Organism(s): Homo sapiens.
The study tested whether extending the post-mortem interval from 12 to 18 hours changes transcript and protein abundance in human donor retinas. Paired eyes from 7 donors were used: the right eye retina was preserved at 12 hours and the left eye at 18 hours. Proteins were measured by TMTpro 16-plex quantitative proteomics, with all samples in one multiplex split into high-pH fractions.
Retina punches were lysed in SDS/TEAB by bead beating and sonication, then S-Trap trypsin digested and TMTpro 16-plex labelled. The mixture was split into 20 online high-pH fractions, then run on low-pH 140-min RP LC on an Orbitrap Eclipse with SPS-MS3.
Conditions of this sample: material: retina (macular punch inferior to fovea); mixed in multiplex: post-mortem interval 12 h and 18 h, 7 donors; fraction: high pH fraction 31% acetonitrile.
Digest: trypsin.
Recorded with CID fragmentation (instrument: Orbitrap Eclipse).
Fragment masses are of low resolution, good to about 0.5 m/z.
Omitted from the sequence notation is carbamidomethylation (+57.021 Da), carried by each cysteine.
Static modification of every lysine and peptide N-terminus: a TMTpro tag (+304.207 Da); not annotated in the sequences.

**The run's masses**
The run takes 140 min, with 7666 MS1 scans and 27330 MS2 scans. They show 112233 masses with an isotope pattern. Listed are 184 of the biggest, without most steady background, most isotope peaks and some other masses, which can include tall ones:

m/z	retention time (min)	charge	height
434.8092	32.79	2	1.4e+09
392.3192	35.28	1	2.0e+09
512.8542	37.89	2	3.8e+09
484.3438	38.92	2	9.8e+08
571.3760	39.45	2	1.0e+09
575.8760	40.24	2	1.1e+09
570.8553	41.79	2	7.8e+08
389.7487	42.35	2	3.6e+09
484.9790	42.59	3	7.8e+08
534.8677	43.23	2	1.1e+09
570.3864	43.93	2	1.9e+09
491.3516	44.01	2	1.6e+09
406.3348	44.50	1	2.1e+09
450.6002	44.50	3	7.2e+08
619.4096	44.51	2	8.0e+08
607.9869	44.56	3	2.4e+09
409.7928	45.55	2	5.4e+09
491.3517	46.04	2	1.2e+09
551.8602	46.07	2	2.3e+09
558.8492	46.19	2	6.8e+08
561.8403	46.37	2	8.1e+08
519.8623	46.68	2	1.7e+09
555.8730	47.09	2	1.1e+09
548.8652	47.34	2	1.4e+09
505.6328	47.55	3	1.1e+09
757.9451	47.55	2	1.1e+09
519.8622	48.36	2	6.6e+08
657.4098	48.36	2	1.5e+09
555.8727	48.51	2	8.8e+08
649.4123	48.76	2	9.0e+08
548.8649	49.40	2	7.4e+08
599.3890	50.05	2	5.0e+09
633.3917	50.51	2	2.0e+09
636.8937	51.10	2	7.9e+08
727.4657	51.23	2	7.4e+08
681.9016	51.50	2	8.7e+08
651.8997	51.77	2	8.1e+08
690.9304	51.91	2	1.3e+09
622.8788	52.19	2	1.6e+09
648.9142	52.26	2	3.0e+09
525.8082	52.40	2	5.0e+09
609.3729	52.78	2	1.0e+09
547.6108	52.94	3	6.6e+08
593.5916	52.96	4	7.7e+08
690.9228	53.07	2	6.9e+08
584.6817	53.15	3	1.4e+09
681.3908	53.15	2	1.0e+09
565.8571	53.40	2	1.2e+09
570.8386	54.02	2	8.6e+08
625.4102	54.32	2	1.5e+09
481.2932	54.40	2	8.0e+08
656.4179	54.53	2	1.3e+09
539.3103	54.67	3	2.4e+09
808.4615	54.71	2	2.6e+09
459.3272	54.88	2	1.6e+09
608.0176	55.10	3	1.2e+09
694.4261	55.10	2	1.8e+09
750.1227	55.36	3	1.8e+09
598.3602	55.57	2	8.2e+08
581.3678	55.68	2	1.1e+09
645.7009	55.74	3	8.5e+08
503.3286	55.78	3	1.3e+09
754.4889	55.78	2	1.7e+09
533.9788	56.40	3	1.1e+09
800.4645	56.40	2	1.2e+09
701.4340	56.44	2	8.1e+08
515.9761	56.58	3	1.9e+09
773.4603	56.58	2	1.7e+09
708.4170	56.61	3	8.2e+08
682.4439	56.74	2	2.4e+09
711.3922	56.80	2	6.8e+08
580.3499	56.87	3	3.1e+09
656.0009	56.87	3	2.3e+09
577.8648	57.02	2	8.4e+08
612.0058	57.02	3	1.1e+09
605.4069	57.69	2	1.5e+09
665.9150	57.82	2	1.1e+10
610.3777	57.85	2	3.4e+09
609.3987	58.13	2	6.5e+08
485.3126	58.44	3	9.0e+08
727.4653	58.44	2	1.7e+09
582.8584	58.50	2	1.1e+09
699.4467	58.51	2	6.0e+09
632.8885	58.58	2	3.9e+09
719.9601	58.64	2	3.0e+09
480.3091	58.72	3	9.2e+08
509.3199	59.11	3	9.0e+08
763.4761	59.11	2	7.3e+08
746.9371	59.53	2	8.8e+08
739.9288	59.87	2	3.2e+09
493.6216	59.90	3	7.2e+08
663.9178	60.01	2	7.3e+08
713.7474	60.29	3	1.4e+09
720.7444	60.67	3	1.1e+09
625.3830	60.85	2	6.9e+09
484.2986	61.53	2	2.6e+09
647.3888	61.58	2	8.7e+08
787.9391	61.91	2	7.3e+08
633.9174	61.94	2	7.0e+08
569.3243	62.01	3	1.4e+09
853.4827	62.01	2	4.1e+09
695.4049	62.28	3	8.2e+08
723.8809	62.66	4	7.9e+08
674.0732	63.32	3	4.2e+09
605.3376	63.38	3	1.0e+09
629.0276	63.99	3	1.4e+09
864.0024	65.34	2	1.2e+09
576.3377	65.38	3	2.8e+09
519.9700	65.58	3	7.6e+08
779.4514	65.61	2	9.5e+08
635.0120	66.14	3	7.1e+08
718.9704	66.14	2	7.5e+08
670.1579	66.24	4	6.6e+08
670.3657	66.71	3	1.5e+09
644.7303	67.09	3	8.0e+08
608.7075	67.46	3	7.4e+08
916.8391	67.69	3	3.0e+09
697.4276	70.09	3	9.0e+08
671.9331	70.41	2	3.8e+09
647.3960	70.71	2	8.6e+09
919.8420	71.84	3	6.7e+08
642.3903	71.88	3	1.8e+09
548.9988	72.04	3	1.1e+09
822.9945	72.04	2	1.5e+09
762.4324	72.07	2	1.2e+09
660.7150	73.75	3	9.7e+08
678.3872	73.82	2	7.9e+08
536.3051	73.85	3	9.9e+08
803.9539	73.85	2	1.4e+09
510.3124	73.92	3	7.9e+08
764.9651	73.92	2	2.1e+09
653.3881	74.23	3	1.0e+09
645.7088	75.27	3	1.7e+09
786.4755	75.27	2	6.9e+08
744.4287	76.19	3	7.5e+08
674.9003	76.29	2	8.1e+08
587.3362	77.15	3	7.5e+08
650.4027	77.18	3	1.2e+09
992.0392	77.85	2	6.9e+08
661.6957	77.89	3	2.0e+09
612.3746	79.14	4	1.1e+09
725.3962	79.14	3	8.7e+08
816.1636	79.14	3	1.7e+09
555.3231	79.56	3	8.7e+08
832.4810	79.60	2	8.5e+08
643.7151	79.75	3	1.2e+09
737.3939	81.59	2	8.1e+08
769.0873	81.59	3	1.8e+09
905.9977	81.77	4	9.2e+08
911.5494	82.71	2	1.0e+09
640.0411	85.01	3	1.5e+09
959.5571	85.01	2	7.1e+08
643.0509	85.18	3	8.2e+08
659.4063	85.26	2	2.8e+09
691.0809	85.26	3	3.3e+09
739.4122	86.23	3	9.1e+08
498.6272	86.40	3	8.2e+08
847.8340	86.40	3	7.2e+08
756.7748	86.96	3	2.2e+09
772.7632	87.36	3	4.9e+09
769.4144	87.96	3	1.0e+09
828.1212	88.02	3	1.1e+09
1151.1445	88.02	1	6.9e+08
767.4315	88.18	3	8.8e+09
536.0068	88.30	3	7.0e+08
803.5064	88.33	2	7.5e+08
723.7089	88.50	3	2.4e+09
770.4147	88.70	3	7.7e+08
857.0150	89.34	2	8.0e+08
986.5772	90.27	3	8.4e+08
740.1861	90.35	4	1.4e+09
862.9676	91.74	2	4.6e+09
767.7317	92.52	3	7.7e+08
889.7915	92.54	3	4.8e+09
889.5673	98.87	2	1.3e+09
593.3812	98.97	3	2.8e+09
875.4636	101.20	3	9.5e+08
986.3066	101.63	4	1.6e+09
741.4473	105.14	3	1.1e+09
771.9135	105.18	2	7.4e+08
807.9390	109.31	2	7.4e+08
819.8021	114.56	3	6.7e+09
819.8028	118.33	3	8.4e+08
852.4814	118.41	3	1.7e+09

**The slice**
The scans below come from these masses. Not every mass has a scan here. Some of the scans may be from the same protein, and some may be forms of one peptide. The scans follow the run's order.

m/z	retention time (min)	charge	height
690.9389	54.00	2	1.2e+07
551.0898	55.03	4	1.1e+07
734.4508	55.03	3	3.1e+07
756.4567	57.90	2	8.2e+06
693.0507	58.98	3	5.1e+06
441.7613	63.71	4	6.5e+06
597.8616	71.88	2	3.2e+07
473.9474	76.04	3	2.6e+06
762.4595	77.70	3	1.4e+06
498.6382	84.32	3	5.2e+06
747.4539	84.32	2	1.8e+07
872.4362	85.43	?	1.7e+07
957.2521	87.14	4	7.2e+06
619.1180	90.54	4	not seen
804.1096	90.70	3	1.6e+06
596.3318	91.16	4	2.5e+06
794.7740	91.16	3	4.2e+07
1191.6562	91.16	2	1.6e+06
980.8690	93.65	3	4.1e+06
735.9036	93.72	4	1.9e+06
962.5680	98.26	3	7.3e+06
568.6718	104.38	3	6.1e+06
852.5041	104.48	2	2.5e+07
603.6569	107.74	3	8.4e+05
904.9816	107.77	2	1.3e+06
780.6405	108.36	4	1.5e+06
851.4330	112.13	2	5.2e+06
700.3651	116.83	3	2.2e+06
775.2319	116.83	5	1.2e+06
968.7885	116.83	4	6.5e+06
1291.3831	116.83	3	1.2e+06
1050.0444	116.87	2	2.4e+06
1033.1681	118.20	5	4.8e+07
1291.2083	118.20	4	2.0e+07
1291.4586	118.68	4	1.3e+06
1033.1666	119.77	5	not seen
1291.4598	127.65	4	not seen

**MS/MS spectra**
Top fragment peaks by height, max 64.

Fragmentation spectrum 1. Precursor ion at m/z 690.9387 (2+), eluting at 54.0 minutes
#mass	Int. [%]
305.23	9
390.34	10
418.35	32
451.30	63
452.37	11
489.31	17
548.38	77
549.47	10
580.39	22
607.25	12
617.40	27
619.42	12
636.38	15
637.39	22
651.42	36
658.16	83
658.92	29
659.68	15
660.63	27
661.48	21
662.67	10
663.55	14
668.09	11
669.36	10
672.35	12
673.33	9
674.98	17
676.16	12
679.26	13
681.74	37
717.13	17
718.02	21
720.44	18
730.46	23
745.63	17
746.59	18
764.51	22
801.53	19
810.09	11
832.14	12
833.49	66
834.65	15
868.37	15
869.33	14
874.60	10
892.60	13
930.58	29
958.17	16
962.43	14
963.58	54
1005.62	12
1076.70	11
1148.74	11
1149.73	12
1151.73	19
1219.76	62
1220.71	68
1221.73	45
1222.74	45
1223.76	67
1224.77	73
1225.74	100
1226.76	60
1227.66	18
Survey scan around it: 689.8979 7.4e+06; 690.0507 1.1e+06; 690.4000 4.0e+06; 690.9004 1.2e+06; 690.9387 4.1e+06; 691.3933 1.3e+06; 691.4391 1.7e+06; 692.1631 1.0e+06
Ranking:
1. LAQLAEK | 99%
Interpreted peaks: 390.34 = a1; 418.35 = b1; 451.30 = y1; 452.37 = y1 isotope; 489.31 = b2; 580.39 = y2; 617.40 = b3; 651.42 = y3; 681.74 = precursor-H2O²⁺; 730.46 = b4; 764.51 = y4; 801.53 = b5; 892.60 = y5; 930.58 = b6; 963.58 = y6

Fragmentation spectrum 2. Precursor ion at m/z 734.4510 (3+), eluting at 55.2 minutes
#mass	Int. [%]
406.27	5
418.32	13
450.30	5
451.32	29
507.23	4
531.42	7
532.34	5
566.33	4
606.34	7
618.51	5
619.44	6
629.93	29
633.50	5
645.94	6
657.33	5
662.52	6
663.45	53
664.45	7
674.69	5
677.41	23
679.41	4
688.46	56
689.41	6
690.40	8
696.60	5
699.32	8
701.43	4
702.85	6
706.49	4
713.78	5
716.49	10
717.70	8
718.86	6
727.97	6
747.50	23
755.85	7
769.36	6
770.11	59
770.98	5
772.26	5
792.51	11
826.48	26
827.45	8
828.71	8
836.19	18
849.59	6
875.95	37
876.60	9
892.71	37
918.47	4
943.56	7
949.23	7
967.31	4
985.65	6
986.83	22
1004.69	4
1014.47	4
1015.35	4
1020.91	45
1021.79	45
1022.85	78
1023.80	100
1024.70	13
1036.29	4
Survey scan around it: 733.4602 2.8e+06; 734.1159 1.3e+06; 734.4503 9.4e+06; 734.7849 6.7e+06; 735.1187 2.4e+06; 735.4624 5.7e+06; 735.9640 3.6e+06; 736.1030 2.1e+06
Ranking:
1. IISEPVKYPDK | 99%
Interpreted peaks: 418.32 = b1; 451.32 = y1; 531.42 = b2; 566.33 = y2; 618.51 = b3; 629.93 = y5²⁺; 663.45 = y3; 664.45 = y3 isotope; 688.46 = b7²⁺; 727.97 = y7²⁺; 747.50 = b4; 770.11 = b8²⁺; 792.51 = y8²⁺; 826.48 = y4; 827.45 = y4 isotope; 836.19 = y9²⁺; 875.95 = b10²⁺; 892.71 = y10²⁺; 943.56 = b6

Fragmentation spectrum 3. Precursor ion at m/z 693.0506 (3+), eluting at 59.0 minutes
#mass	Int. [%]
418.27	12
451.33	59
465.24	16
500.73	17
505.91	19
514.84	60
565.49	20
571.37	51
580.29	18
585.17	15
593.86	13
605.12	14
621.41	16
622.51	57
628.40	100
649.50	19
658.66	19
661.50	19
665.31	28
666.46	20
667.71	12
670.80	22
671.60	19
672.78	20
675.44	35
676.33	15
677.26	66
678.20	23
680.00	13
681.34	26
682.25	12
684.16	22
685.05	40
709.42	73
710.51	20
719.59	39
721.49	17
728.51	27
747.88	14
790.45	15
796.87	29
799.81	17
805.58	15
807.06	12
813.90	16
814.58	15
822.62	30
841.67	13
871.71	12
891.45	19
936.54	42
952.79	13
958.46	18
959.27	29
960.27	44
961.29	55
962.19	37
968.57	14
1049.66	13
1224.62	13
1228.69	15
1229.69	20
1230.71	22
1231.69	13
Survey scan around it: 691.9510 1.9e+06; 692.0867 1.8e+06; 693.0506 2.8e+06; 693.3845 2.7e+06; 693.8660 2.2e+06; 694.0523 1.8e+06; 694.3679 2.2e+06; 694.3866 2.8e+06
Ranking:
1. CPN(deam)LTHLNLSGNK | 95%
Interpreted peaks: 451.33 = y1; 465.24 = b1; 505.91 = b6-H2O²⁺ or y11³⁺; 514.84 = b6²⁺; 565.49 = y2; 571.37 = b7²⁺; 593.86 = y8²⁺; 622.51 = y3; 628.40 = b8²⁺; 677.26 = b3; 678.20 = b3 isotope; 685.05 = b9²⁺; 709.42 = y4; 710.51 = y4 isotope; 719.59 = b10-H2O²⁺; 728.51 = b10²⁺; 747.88 = b11-H2O²⁺; 790.45 = b4; 807.06 = y12²⁺; 813.90 = b12²⁺; 822.62 = y5; 891.45 = b5; 936.54 = y6; 1049.66 = y7

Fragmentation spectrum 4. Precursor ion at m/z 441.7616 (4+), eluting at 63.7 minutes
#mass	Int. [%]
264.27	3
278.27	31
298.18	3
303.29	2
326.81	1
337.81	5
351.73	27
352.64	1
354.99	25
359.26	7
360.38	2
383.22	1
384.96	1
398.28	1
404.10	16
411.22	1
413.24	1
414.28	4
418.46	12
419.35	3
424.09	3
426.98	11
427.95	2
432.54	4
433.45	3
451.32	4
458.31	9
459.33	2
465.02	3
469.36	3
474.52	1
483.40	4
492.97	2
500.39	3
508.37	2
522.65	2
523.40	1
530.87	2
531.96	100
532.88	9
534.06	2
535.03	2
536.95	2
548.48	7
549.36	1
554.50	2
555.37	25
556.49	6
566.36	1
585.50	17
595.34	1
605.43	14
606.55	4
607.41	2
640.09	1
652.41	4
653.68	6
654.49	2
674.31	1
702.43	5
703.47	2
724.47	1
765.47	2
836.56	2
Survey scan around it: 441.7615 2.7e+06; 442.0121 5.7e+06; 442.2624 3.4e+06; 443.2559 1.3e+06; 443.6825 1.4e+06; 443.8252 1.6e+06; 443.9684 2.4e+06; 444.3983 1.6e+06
Ranking:
1. IHFPEALGHVALR | 99%
Interpreted peaks: 278.27 = b2²⁺; 298.18 = y5²⁺; 351.73 = b3²⁺; 354.99 = y10³⁺; 359.26 = y3; 360.38 = y3 isotope; 404.10 = y11³⁺; 418.46 = b1 or y8²⁺; 458.31 = y4; 459.33 = y4 isotope; 483.40 = y9²⁺; 500.39 = b6²⁺; 531.96 = y10²⁺; 555.37 = b2; 556.49 = b2 isotope; 585.50 = b8²⁺; 605.43 = y11²⁺; 652.41 = y6; 702.43 = b3; 703.47 = b3 isotope; 836.56 = y8

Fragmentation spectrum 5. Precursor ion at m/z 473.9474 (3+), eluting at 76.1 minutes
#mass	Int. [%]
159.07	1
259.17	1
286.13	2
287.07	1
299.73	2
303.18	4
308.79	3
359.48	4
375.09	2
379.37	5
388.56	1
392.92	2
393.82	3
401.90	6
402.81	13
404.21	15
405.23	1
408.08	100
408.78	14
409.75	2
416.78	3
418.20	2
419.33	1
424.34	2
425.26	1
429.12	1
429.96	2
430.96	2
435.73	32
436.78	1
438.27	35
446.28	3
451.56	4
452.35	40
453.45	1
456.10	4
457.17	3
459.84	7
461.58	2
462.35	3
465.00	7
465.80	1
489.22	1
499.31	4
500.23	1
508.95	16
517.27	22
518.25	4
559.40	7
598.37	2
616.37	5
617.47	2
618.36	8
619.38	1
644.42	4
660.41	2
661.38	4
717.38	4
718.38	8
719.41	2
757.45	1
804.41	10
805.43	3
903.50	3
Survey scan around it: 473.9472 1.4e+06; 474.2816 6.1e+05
Ranking:
1. LAEWVLTQR | 99%
Interpreted peaks: 286.13 = y2-NH3; 303.18 = y2; 308.79 = y5²⁺; 401.90 = y6²⁺; 402.81 = b4²⁺; 404.21 = y3; 405.23 = y3 isotope; 452.35 = b5²⁺; 499.31 = y4-H2O; 500.23 = y4-H2O isotope; 508.95 = b6²⁺; 517.27 = y4; 518.25 = y4 isotope; 559.40 = b7²⁺; 616.37 = y5; 617.47 = y5 isotope; 618.36 = b3; 619.38 = b3 isotope; 804.41 = b4; 805.43 = b4 isotope; 903.50 = b5

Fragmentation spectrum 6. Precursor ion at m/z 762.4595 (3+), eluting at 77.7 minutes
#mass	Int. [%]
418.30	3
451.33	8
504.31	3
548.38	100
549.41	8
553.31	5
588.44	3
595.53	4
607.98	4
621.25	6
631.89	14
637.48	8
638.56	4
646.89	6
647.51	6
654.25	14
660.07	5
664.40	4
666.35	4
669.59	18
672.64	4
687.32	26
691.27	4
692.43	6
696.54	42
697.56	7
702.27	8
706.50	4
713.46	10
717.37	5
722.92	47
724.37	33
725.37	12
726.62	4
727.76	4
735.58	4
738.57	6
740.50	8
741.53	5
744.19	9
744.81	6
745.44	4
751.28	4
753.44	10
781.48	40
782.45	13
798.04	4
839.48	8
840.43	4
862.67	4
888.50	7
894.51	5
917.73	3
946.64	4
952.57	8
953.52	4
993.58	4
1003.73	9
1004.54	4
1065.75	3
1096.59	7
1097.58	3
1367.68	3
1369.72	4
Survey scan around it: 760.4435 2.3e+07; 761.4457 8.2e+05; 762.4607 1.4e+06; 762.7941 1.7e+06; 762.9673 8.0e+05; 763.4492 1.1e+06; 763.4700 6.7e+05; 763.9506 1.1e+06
Ranking:
1. APAPVVLGSPVVLGPPVGQAR | 90%
Interpreted peaks: 595.53 = y12²⁺; 646.89 = b11²⁺; 687.32 = b12-H2O²⁺; 696.54 = b12²⁺; 724.37 = y7; 725.37 = y7 isotope; 740.50 = b5; 744.19 = b13-H2O²⁺; 753.44 = b13²⁺; 781.48 = y8 or b14²⁺; 839.48 = b6; 840.43 = b6 isotope; 894.51 = y9; 952.57 = b7; 953.52 = b7 isotope; 993.58 = y10; 1096.59 = b9; 1097.58 = b9 isotope

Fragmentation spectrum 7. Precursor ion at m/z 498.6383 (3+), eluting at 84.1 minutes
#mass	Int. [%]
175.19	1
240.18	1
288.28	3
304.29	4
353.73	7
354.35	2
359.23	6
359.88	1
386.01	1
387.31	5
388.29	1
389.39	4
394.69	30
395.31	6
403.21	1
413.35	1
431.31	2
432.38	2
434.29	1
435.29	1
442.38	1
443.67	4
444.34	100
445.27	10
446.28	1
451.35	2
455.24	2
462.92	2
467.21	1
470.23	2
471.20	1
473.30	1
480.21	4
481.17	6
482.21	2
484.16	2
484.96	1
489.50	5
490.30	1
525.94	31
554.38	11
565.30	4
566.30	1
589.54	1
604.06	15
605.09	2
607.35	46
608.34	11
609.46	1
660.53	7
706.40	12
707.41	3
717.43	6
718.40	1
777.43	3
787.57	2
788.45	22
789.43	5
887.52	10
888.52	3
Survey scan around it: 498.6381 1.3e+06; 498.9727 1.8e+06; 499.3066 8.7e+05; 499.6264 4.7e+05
Ranking:
1. LADLAVYGVLR | 99%
Interpreted peaks: 288.28 = y2; 304.29 = y5²⁺; 353.73 = y6²⁺; 387.31 = y3; 388.29 = y3 isotope; 389.39 = y7²⁺; 394.69 = b5²⁺; 444.34 = y4 or b6²⁺; 525.94 = b7²⁺; 554.38 = b8²⁺; 604.06 = b9²⁺; 607.35 = y5; 608.34 = y5 isotope; 660.53 = b10²⁺; 706.40 = y6; 707.41 = y6 isotope; 717.43 = b4; 718.40 = b4 isotope; 777.43 = y7; 788.45 = b5; 789.43 = b5 isotope; 887.52 = b6; 888.52 = b6 isotope

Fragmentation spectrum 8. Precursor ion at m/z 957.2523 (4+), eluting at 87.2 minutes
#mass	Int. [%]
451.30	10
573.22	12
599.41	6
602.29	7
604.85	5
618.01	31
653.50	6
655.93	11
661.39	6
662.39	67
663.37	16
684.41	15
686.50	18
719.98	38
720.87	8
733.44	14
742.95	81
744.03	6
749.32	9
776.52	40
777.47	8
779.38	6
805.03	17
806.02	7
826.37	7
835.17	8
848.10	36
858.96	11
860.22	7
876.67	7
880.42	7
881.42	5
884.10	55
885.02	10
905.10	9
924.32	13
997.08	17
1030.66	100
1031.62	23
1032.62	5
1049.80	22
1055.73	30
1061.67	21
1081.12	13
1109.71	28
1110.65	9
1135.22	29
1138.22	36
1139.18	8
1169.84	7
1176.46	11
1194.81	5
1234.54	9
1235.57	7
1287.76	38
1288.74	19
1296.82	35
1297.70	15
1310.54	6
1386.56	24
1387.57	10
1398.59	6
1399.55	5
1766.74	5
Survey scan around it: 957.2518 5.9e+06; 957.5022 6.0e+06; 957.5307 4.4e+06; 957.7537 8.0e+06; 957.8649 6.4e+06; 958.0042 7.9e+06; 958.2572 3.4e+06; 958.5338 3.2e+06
Ranking:
1. FGQAATMEGIGAIGGTPPAFN(deam)RAAPGAEFAPNK | 80%
Interpreted peaks: 451.30 = y1; 599.41 = b9²⁺; 618.01 = y9²⁺; 653.50 = y10²⁺; 655.93 = b10²⁺; 662.39 = y3; 663.37 = y3 isotope; 684.41 = b11²⁺; 719.98 = b12²⁺; 733.44 = y4; 776.52 = b13²⁺; 779.38 = b5; 805.03 = b14²⁺; 884.10 = b16²⁺; 1030.66 = y17²⁺; 1081.12 = y18²⁺ or b20-H2O²⁺; 1109.71 = y19²⁺; 1138.22 = y20²⁺; 1194.81 = y21²⁺; 1234.54 = y9; 1235.57 = y9 isotope; 1287.76 = b24-H2O²⁺ or y10-H2O; 1296.82 = b24²⁺; 1310.54 = b10; 1766.74 = b16

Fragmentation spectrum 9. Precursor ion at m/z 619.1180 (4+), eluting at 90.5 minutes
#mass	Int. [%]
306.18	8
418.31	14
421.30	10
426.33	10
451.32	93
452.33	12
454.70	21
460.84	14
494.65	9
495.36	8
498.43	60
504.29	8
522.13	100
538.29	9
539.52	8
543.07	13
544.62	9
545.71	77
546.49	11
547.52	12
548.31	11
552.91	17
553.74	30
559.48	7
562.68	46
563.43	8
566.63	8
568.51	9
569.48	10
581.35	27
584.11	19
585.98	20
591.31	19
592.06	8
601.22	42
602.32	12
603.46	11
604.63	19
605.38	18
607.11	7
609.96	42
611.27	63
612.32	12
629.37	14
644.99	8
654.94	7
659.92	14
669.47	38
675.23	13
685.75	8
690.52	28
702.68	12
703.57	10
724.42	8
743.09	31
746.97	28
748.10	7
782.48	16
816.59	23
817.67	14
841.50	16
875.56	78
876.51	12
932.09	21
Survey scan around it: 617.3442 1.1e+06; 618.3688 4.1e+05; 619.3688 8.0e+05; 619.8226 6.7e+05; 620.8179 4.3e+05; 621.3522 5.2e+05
Ranking:
1. EKDILTAIAADLCK | 99%
Interpreted peaks: 306.18 = y2²⁺; 451.32 = y1; 452.33 = y1 isotope; 604.63 = b5²⁺; 611.27 = y2; 612.32 = y2 isotope; 654.94 = b6²⁺; 690.52 = y10²⁺ or b7²⁺; 724.42 = y3; 746.97 = y11²⁺ or b8²⁺; 782.48 = b9²⁺; 875.56 = b11²⁺; 932.09 = b12²⁺

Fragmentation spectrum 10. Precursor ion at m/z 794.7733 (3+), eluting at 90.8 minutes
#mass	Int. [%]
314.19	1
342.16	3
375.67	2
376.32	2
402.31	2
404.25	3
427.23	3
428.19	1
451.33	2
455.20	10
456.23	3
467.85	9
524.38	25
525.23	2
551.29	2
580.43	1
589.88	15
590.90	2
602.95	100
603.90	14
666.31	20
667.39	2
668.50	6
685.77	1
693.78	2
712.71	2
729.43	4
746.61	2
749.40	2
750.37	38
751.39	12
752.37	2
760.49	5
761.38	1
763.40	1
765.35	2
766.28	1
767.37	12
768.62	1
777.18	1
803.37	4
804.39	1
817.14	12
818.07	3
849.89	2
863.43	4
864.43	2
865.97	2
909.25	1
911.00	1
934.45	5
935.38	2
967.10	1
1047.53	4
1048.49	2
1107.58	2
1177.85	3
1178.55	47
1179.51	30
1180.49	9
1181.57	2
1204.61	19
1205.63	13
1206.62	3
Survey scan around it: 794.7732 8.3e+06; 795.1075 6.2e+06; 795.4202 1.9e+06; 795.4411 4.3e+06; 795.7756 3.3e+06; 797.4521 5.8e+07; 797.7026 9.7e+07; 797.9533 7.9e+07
Ranking:
1. QLEAGMLMPPFIPDSK | 99%
Interpreted peaks: 375.67 = y4²⁺; 451.33 = y1; 467.85 = b6²⁺; 524.38 = b7²⁺; 589.88 = b8²⁺; 602.95 = y8²⁺; 668.50 = y9²⁺; 729.43 = b4-NH3; 750.37 = y4; 751.39 = y4 isotope; 760.49 = b11²⁺; 803.37 = b5; 804.39 = b5 isotope; 817.14 = b12²⁺; 863.43 = y5; 864.43 = y5 isotope; 934.45 = b6; 935.38 = b6 isotope; 1047.53 = b7; 1048.49 = b7 isotope; 1178.55 = b8; 1179.51 = b8 isotope; 1204.61 = y8; 1205.63 = y8 isotope

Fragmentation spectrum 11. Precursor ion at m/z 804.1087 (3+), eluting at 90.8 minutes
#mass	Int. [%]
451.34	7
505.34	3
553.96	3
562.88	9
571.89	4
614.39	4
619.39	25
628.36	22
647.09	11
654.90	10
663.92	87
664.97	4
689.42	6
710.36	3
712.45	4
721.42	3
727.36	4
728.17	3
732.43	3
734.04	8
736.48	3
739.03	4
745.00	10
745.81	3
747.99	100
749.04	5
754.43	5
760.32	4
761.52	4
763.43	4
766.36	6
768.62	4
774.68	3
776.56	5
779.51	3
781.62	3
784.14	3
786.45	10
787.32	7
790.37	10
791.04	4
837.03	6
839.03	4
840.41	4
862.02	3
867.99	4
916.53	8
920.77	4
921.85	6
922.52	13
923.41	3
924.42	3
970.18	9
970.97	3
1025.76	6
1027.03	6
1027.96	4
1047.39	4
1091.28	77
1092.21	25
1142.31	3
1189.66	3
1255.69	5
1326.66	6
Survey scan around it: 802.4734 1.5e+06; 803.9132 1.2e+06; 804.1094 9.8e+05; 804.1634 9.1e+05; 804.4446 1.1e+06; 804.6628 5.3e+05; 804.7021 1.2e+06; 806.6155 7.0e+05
Ranking: not identified

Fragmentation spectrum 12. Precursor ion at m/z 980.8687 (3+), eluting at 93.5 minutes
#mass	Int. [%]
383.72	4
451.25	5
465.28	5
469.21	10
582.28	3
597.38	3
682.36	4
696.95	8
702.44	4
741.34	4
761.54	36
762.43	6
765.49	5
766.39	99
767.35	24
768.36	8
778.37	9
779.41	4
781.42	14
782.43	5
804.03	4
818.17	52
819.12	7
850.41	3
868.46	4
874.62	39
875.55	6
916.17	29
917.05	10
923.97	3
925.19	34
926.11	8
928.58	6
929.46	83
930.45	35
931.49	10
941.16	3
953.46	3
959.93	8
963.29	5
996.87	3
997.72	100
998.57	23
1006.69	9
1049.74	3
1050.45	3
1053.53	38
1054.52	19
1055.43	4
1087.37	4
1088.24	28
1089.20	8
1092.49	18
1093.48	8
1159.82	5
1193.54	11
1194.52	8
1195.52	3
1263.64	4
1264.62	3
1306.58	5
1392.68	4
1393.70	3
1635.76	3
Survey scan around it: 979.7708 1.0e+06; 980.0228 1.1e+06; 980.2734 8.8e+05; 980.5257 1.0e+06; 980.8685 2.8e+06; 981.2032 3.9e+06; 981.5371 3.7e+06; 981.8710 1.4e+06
Ranking:
1. TYLVSGQPLEEIITYYPAM(ox)K | 99%
Interpreted peaks: 383.72 = y4²⁺; 451.25 = y1; 465.28 = y5²⁺; 597.38 = y7²⁺; 682.36 = b3; 696.95 = b10²⁺; 761.54 = b11²⁺; 766.39 = y4; 767.35 = y4 isotope; 781.42 = b4; 782.43 = b4 isotope; 818.17 = b12²⁺; 850.41 = b5-H2O; 868.46 = b5; 874.62 = b13²⁺; 916.17 = b14-H2O²⁺; 925.19 = b14²⁺; 929.46 = y5; 930.45 = y5 isotope; 997.72 = b15-H2O²⁺; 1006.69 = b15²⁺; 1053.53 = b7; 1054.52 = b7 isotope; 1088.24 = b16²⁺; 1092.49 = y6; 1093.48 = y6 isotope; 1193.54 = y7; 1194.52 = y7 isotope; 1263.64 = b9; 1264.62 = b9 isotope; 1306.58 = y8; 1392.68 = b10; 1393.70 = b10 isotope

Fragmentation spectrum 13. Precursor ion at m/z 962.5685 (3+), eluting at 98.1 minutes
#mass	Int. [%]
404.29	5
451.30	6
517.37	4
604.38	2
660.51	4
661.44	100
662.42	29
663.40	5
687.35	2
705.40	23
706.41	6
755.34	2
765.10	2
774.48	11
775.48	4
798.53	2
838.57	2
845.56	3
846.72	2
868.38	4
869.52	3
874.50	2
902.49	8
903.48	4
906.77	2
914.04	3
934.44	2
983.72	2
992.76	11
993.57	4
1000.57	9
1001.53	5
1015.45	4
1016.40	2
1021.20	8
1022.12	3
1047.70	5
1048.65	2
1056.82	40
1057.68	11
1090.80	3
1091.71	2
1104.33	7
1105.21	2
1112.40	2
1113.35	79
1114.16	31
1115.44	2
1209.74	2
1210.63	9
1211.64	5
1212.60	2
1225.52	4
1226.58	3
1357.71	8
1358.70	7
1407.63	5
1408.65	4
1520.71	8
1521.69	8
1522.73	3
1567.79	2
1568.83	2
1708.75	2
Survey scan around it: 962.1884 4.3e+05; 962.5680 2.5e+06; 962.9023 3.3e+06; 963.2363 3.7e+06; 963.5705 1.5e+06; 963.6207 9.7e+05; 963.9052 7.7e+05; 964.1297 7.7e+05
Ranking:
1. VISTPPTPIFPISDDVGAIPIK | 99%
Interpreted peaks: 404.29 = b1; 451.30 = y1; 517.37 = b2; 604.38 = b3; 661.44 = y3; 662.42 = y3 isotope; 687.35 = b4-H2O; 705.40 = b4; 706.41 = b4 isotope; 765.10 = y12²⁺; 774.48 = y4; 845.56 = y5; 902.49 = y6; 903.48 = y6 isotope; 992.76 = b16²⁺; 1000.57 = b7; 1021.20 = b17²⁺; 1047.70 = b18-H2O²⁺; 1056.82 = b18²⁺; 1113.35 = b19²⁺; 1210.63 = b9; 1211.64 = b9 isotope; 1357.71 = b10; 1358.70 = b10 isotope; 1567.79 = b12; 1568.83 = b12 isotope

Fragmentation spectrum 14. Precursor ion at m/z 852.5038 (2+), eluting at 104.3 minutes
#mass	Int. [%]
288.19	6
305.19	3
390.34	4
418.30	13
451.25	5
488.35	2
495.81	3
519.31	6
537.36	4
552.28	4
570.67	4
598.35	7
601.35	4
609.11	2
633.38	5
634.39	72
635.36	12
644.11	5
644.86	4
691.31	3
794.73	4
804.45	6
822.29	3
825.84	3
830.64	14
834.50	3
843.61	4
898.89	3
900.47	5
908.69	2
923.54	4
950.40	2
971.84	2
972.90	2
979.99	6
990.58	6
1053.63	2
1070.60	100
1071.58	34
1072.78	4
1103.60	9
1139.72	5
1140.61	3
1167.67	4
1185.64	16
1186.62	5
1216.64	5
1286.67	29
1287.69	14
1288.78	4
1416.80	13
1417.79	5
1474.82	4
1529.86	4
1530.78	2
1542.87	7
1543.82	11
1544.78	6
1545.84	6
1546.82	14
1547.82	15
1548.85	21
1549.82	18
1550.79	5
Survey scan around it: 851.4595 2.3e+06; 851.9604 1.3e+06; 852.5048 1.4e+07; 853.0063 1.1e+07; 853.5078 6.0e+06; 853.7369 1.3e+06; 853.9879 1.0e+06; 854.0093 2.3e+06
Ranking:
1. LTN(deam)GIWILAELR | 98%
Interpreted peaks: 288.19 = y2; 390.34 = a1; 418.30 = b1; 488.35 = y4; 519.31 = b2; 601.35 = y5; 634.39 = b3; 635.36 = b3 isotope; 691.31 = b4; 804.45 = b5; 843.61 = precursor-H2O²⁺; 900.47 = y7; 990.58 = b6; 1053.63 = y9-NH3; 1070.60 = y9; 1071.58 = y9 isotope; 1103.60 = b7; 1167.67 = y10-H2O; 1185.64 = y10; 1186.62 = y10 isotope; 1216.64 = b8; 1286.67 = y11; 1416.80 = b10; 1417.79 = b10 isotope; 1529.86 = b11; 1530.78 = b11 isotope

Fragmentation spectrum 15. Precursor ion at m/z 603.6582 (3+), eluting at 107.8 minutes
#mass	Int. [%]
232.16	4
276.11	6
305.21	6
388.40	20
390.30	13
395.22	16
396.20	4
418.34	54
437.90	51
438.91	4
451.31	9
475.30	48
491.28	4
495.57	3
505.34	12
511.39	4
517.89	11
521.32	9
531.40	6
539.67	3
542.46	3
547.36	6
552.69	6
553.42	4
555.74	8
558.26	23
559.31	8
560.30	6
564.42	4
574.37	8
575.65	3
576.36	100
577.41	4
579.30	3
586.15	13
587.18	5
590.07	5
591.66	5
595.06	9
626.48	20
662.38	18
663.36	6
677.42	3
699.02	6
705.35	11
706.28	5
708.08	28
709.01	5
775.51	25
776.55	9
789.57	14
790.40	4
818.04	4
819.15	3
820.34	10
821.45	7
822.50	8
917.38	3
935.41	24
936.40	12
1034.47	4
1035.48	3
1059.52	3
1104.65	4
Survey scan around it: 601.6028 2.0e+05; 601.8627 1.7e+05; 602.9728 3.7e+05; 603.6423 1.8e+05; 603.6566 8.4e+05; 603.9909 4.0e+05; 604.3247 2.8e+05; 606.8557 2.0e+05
Ranking:
1. LIMLVDDFYYGR | 99%
Interpreted peaks: 232.16 = y2; 388.40 = b4²⁺; 390.30 = a1; 395.22 = y3; 396.20 = y3 isotope; 418.34 = b1; 437.90 = b5²⁺; 517.89 = y8²⁺; 531.40 = b2; 558.26 = y4; 559.31 = y4 isotope; 574.37 = y9²⁺; 626.48 = b8²⁺; 662.38 = b3; 663.36 = b3 isotope; 705.35 = y5; 706.28 = y5 isotope; 708.08 = b9²⁺; 775.51 = b4; 776.55 = b4 isotope; 789.57 = b10²⁺; 818.04 = b11²⁺; 820.34 = y6; 821.45 = y6 isotope; 917.38 = y7-H2O; 935.41 = y7; 936.40 = y7 isotope; 1034.47 = y8; 1035.48 = y8 isotope; 1104.65 = b7

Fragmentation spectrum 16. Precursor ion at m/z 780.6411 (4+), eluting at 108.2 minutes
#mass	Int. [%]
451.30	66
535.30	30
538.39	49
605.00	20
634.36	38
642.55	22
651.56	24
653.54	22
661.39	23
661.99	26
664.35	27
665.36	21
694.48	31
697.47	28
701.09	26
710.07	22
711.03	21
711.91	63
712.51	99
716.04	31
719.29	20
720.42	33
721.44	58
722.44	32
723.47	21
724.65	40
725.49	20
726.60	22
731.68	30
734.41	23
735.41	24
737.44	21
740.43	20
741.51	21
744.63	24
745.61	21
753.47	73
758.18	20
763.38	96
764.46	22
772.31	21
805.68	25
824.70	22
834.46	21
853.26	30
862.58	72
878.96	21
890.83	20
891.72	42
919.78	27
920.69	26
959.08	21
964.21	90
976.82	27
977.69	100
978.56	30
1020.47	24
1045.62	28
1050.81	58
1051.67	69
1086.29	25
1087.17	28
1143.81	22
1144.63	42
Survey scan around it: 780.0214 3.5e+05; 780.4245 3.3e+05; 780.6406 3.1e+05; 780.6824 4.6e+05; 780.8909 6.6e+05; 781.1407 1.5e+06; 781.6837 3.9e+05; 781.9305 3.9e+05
Ranking:
1. VMEGLDAFDDLMQHTHIQPWYLR | 98%
Interpreted peaks: 451.30 = y3; 535.30 = b2; 664.35 = b3; 716.04 = b16³⁺; 721.44 = b4; 722.44 = b4 isotope; 724.65 = y17³⁺; 734.41 = y5; 753.47 = b17³⁺; 805.68 = y12²⁺; 834.46 = b5; 862.58 = y6; 919.78 = y14²⁺; 1020.47 = b7; 1050.81 = y16²⁺; 1086.29 = y17²⁺; 1143.81 = y18²⁺

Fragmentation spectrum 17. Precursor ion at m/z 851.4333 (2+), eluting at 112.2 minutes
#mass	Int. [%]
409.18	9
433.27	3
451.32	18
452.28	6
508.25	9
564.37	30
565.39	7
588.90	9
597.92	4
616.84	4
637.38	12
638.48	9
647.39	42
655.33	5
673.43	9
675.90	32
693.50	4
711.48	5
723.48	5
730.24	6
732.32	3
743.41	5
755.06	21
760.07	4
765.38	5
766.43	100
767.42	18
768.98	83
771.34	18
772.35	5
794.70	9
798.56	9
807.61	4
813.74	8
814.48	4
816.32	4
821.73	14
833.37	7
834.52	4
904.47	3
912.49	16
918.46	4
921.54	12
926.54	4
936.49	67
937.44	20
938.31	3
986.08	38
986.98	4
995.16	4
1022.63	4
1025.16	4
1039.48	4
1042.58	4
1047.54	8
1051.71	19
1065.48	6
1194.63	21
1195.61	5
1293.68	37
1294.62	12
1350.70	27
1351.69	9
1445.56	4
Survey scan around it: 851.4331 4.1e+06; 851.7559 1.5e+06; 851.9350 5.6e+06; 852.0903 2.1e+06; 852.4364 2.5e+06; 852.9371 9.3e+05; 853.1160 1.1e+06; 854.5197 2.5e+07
Ranking:
1. QGFEPPSFVGWF | 99%
Interpreted peaks: 409.18 = y3; 433.27 = b1; 508.25 = y4; 637.38 = b3; 655.33 = y5; 766.43 = b4; 767.42 = b4 isotope; 918.46 = y8-H2O; 936.49 = y8; 937.44 = y8 isotope; 1065.48 = y9; 1194.63 = b8; 1195.61 = b8 isotope; 1293.68 = b9; 1294.62 = b9 isotope; 1350.70 = b10; 1351.69 = b10 isotope

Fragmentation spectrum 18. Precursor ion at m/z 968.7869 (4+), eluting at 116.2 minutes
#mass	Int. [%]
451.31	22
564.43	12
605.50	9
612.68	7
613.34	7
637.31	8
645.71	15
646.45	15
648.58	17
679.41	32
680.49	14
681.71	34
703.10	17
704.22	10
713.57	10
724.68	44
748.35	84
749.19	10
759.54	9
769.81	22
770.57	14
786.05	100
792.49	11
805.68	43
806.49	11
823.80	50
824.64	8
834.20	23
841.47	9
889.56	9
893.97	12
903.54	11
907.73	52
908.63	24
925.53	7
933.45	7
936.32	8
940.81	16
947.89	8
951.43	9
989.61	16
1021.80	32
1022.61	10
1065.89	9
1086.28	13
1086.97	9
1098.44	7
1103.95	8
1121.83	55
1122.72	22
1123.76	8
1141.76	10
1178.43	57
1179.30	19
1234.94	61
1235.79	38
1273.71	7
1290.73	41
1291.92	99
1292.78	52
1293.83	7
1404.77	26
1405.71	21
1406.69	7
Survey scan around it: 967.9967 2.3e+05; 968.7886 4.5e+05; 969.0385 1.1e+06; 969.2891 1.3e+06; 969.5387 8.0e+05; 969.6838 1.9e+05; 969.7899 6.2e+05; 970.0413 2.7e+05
Ranking:
1. LNLIHSEISNLAGFEVEAIINPTNADIDLK | 99%
Interpreted peaks: 451.31 = y1; 564.43 = y2; 613.34 = b8²⁺; 679.41 = y3; 680.49 = y3 isotope; 703.10 = y10²⁺; 713.57 = b10²⁺; 759.54 = y11²⁺; 792.49 = y4; 805.68 = b12²⁺; 834.20 = b13²⁺; 889.56 = y5-H2O; 907.73 = b14²⁺ or y5; 1021.80 = b16²⁺; 1086.28 = b17²⁺; 1103.95 = y17²⁺; 1121.83 = b18²⁺; 1178.43 = b19²⁺; 1234.94 = b20²⁺; 1273.71 = y9-NH3; 1290.73 = y9; 1291.92 = b21²⁺; 1404.77 = y10; 1405.71 = y10 isotope

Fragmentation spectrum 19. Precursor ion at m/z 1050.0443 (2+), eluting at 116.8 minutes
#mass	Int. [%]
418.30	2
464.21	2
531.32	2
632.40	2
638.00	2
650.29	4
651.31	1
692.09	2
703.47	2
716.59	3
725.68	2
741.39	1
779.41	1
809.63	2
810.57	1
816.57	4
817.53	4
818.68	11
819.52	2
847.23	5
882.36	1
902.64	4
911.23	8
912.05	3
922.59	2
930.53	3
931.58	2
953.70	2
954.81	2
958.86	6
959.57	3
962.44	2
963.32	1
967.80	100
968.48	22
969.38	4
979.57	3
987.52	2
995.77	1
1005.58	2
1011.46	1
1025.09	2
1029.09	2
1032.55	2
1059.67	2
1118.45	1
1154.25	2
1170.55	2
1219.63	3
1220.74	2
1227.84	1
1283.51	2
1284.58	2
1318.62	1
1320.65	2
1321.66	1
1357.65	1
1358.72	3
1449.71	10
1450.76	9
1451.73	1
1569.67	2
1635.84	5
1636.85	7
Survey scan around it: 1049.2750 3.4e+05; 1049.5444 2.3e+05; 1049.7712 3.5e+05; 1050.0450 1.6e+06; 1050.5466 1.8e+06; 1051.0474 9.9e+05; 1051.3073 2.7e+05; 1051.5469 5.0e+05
Ranking:
1. LLTALNECTEWGQIF | 90%
Interpreted peaks: 418.30 = b1; 464.21 = y4; 531.32 = b2; 650.29 = y5; 651.31 = y5 isotope; 703.47 = b4; 816.57 = b5; 902.64 = a6; 930.53 = b6; 931.58 = b6 isotope; 1219.63 = b8; 1220.74 = b8 isotope; 1283.51 = y10; 1284.58 = y10 isotope; 1320.65 = b9; 1321.66 = b9 isotope; 1449.71 = b10; 1450.76 = b10 isotope; 1635.84 = b11

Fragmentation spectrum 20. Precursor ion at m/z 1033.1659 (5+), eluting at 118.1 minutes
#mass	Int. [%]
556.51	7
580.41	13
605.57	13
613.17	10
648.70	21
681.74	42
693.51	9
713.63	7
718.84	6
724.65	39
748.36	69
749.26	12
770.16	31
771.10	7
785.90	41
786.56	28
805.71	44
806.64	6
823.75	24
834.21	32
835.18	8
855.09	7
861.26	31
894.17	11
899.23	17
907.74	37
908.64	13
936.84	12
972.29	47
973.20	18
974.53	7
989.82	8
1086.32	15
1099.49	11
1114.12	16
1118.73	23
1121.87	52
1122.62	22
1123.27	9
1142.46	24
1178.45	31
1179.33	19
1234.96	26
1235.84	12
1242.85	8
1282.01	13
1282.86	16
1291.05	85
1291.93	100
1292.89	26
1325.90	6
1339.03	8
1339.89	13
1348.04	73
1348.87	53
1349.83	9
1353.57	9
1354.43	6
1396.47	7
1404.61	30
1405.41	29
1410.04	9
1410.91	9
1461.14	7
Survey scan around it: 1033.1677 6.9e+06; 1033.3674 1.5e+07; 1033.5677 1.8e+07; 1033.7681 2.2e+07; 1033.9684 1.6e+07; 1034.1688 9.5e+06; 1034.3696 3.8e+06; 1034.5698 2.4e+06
Against scan 18, this peptide measures about 1289.67 Da heavier. Recurring here: that scan's b10²⁺, b12²⁺, b13²⁺, b17²⁺, b18²⁺, b19²⁺, b20²⁺ and b21²⁺. Moved by the same mass, divided by the ion's charge: scan 18's y10²⁺ to 1348.04 (y19²⁺ here), y11²⁺ to 1404.61 (y20²⁺ here).
Ranking:
1. LNLIHSEISNLAGFEVEAIINPTNADIDLKDDLGNTLEK | 90%
Interpreted peaks: 556.51 = b7²⁺; 580.41 = y2; 613.17 = b8²⁺; 693.51 = y3; 713.63 = b10²⁺; 770.16 = b11²⁺; 805.71 = b12²⁺; 834.21 = b13²⁺; 907.74 = b14²⁺; 936.84 = y20³⁺; 972.29 = b15²⁺; 974.53 = y21³⁺; 1086.32 = b17²⁺; 1121.87 = b18²⁺; 1178.45 = b19²⁺; 1234.96 = b20²⁺; 1282.86 = b21-H2O²⁺; 1291.93 = b21²⁺; 1348.04 = y19²⁺; 1404.61 = y20²⁺; 1461.14 = y21²⁺

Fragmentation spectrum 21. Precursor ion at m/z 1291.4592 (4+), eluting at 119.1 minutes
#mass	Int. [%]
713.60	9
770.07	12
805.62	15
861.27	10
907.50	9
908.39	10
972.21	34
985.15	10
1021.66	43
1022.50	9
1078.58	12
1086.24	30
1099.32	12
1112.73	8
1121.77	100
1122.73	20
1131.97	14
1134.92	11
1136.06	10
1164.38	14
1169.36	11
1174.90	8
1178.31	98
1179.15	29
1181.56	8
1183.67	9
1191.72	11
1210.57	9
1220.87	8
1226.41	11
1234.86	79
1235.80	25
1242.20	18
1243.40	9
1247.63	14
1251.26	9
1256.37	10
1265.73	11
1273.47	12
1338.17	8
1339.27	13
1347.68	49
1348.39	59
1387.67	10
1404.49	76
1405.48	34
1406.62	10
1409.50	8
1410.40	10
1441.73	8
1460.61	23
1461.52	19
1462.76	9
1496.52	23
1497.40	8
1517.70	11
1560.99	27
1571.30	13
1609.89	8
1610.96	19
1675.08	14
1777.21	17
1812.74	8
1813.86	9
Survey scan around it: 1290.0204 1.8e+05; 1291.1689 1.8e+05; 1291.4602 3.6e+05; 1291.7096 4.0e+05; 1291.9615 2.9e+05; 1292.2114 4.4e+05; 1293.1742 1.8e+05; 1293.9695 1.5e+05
Ranking:
1. LNLIHSEISNLAGFEVEAIINPTNADIDLKDDLGNTLEK isolated at M+1 | 98%
Interpreted peaks: 713.60 = b10²⁺; 770.07 = b11²⁺; 805.62 = b12²⁺; 907.50 = b14²⁺; 908.39 = y5; 972.21 = b15²⁺; 985.15 = y12²⁺; 1021.66 = b16²⁺; 1078.58 = y7; 1086.24 = b17²⁺; 1099.32 = y14²⁺; 1121.77 = b18²⁺; 1134.92 = y15²⁺; 1169.36 = b19-H2O²⁺; 1178.31 = b19²⁺; 1191.72 = y16²⁺; 1234.86 = b20²⁺; 1242.20 = y17²⁺; 1347.68 = y19²⁺; 1404.49 = y20²⁺; 1496.52 = y22²⁺; 1560.99 = y23²⁺; 1609.89 = b12; 1675.08 = y25²⁺; 1777.21 = y27²⁺; 1812.74 = y28²⁺

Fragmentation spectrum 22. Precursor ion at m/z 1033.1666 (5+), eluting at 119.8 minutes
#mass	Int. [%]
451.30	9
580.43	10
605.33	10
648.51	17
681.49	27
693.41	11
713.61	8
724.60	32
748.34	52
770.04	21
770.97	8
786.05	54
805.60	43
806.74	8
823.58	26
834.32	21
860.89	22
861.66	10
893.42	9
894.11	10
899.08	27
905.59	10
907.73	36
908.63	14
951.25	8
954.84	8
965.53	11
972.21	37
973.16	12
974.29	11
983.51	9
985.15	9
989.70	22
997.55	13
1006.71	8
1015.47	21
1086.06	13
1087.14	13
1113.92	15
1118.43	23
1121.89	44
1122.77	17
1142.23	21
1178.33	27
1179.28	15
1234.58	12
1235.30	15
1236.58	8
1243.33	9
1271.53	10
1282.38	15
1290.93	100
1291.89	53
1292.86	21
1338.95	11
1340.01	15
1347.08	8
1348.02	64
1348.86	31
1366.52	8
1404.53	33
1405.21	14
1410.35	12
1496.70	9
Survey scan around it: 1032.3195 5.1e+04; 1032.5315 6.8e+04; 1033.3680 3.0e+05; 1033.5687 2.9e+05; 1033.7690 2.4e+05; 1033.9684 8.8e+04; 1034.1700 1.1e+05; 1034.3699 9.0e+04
The same precursor as scan 20, but 2 min later. The peaks in common include that scan's b17²⁺, b18²⁺, b19²⁺, b20²⁺, y2, y3, y19²⁺ and y20²⁺.
Ranking:
1. LNLIHSEISNLAGFEVEAIINPTNADIDLKDDLGNTLEK | 90%
Interpreted peaks: 451.30 = y1; 580.43 = y2; 693.41 = y3; 713.61 = b10²⁺; 770.04 = b11²⁺; 805.60 = b12²⁺; 834.32 = b13²⁺; 907.73 = b14²⁺; 965.53 = y6; 972.21 = b15²⁺; 985.15 = y12²⁺; 1086.06 = b17²⁺; 1121.89 = b18²⁺; 1178.33 = b19²⁺; 1234.58 = b20²⁺; 1290.93 = y18²⁺; 1348.02 = y19²⁺; 1404.53 = y20²⁺; 1496.70 = y22²⁺

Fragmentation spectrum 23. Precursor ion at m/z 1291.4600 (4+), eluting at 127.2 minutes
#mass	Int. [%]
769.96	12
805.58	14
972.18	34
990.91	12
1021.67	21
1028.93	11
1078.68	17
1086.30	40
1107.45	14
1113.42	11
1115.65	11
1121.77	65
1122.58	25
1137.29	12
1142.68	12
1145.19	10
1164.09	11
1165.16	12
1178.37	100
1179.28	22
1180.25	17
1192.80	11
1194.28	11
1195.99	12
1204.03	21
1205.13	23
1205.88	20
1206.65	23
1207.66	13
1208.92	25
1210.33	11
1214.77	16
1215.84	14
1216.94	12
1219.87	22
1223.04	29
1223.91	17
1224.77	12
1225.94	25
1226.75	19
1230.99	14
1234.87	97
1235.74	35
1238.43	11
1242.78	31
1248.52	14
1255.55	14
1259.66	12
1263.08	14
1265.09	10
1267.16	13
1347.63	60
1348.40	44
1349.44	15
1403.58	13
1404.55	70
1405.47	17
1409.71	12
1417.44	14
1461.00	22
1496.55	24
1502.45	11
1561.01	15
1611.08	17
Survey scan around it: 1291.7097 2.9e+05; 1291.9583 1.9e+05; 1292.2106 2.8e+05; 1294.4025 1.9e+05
Ranking:
1. LNLIHSEISNLAGFEVEAIINPTNADIDLKDDLGNTLEK isolated at M+1 | 75%
Interpreted peaks: 769.96 = b11²⁺; 805.58 = b12²⁺; 972.18 = b15²⁺; 1021.67 = b16²⁺; 1078.68 = y7; 1086.30 = b17²⁺; 1121.77 = b18²⁺; 1178.37 = b19²⁺; 1206.65 = b8-H2O; 1207.66 = b8-H2O isotope; 1208.92 = y28³⁺; 1234.87 = b20²⁺; 1347.63 = y19²⁺; 1404.55 = y20²⁺; 1461.00 = y21²⁺; 1496.55 = y22²⁺; 1561.01 = y23²⁺

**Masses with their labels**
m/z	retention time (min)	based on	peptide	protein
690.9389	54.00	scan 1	LAQLAEK	PTPRZ1
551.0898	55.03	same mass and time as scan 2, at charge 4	IISEPVKYPDK	GRK1
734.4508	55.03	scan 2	IISEPVKYPDK	GRK1
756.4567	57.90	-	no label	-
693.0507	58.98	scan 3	CPN(deam)LTHLNLSGNK	ANP32A
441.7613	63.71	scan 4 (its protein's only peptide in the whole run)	IHFPEALGHVALR	PITPNM1 (rests on one peptide)
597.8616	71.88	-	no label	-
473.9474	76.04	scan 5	LAEWVLTQR	POGZ
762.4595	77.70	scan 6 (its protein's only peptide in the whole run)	APAPVVLGSPVVLGPPVGQAR	ZNF574 (rests on one peptide)
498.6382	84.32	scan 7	LADLAVYGVLR	PTGES2
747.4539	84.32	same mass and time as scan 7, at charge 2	LADLAVYGVLR	PTGES2
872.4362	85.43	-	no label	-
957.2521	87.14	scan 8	FGQAATMEGIGAIGGTPPAFN(deam)RAAPGAEFAPNK (uncertain)	NONO, if the peptide is right
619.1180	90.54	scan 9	EKDILTAIAADLCK	ALDH3A2
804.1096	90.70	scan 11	no label	-
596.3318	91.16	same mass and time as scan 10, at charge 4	QLEAGMLMPPFIPDSK	GRK1
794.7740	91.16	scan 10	QLEAGMLMPPFIPDSK	GRK1
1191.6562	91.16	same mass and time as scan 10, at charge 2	QLEAGMLMPPFIPDSK	GRK1
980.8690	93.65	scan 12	TYLVSGQPLEEIITYYPAM(ox)K	PTGES2
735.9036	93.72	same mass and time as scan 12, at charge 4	TYLVSGQPLEEIITYYPAM(ox)K	PTGES2
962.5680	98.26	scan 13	VISTPPTPIFPISDDVGAIPIK	PTPRZ1
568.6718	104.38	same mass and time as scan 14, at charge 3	LTN(deam)GIWILAELR	AP2B1
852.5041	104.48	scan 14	LTN(deam)GIWILAELR	AP2B1
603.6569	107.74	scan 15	LIMLVDDFYYGR	POGZ
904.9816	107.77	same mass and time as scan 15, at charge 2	LIMLVDDFYYGR	POGZ
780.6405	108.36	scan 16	VMEGLDAFDDLMQHTHIQPWYLR	PTGES2
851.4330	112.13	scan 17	QGFEPPSFVGWF	GSN
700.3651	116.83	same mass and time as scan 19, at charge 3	LLTALNECTEWGQIF	AP2B1 (or a close relative)
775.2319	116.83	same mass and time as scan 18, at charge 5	LNLIHSEISNLAGFEVEAIINPTNADIDLK	MACROH2A1
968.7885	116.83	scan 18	LNLIHSEISNLAGFEVEAIINPTNADIDLK	MACROH2A1
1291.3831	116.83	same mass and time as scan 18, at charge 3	LNLIHSEISNLAGFEVEAIINPTNADIDLK	MACROH2A1
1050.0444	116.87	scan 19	LLTALNECTEWGQIF	AP2B1 (or a close relative)
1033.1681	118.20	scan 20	LNLIHSEISNLAGFEVEAIINPTNADIDLKDDLGNTLEK	MACROH2A1
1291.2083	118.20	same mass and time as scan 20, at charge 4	LNLIHSEISNLAGFEVEAIINPTNADIDLKDDLGNTLEK	MACROH2A1
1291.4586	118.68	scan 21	LNLIHSEISNLAGFEVEAIINPTNADIDLKDDLGNTLEK isolated at M+1	MACROH2A1
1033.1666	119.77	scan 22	LNLIHSEISNLAGFEVEAIINPTNADIDLKDDLGNTLEK	MACROH2A1
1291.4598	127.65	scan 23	LNLIHSEISNLAGFEVEAIINPTNADIDLKDDLGNTLEK isolated at M+1 (uncertain)	MACROH2A1, if the peptide is right

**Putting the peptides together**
- Scans 1 and 13: 2 peptides of Receptor-type tyrosine-protein phosphatase zeta (PTPRZ1, P23471). These scans cover residues 1681-1702 and 1769-1775 of its 2315 residues.
- Scans 2 and 10: 2 peptides of Rhodopsin kinase GRK1 (GRK1, Q15835). These scans cover residues 408-418 and 462-477 of its 563 residues.
- Scans 5 and 15: 2 peptides of Pogo transposable element with ZNF domain (POGZ, Q7Z3K3). These scans cover residues 465-476 and 1031-1039 of its 1410 residues.
- Scans 7, 12 and 16: 3 peptides of Prostaglandin E synthase 2 (PTGES2, Q9H7Z7). These scans cover residues 174-193 and 332-365 of its 377 residues.
- Scans 14 and 19: 2 peptides of AP-2 complex subunit beta (AP2B1, P63010). These scans cover residues 207-221 and 893-904 of its 937 residues. 1 of the peptides could also come from a close relative.
- Scans 18, 20, 21 and 22: 2 peptides of Isoform 2 of Core histone macro-H2A.1 (MACROH2A1, O75367-1). These scans cover residues 197-235 of its 372 residues. Scan 23 may belong here too.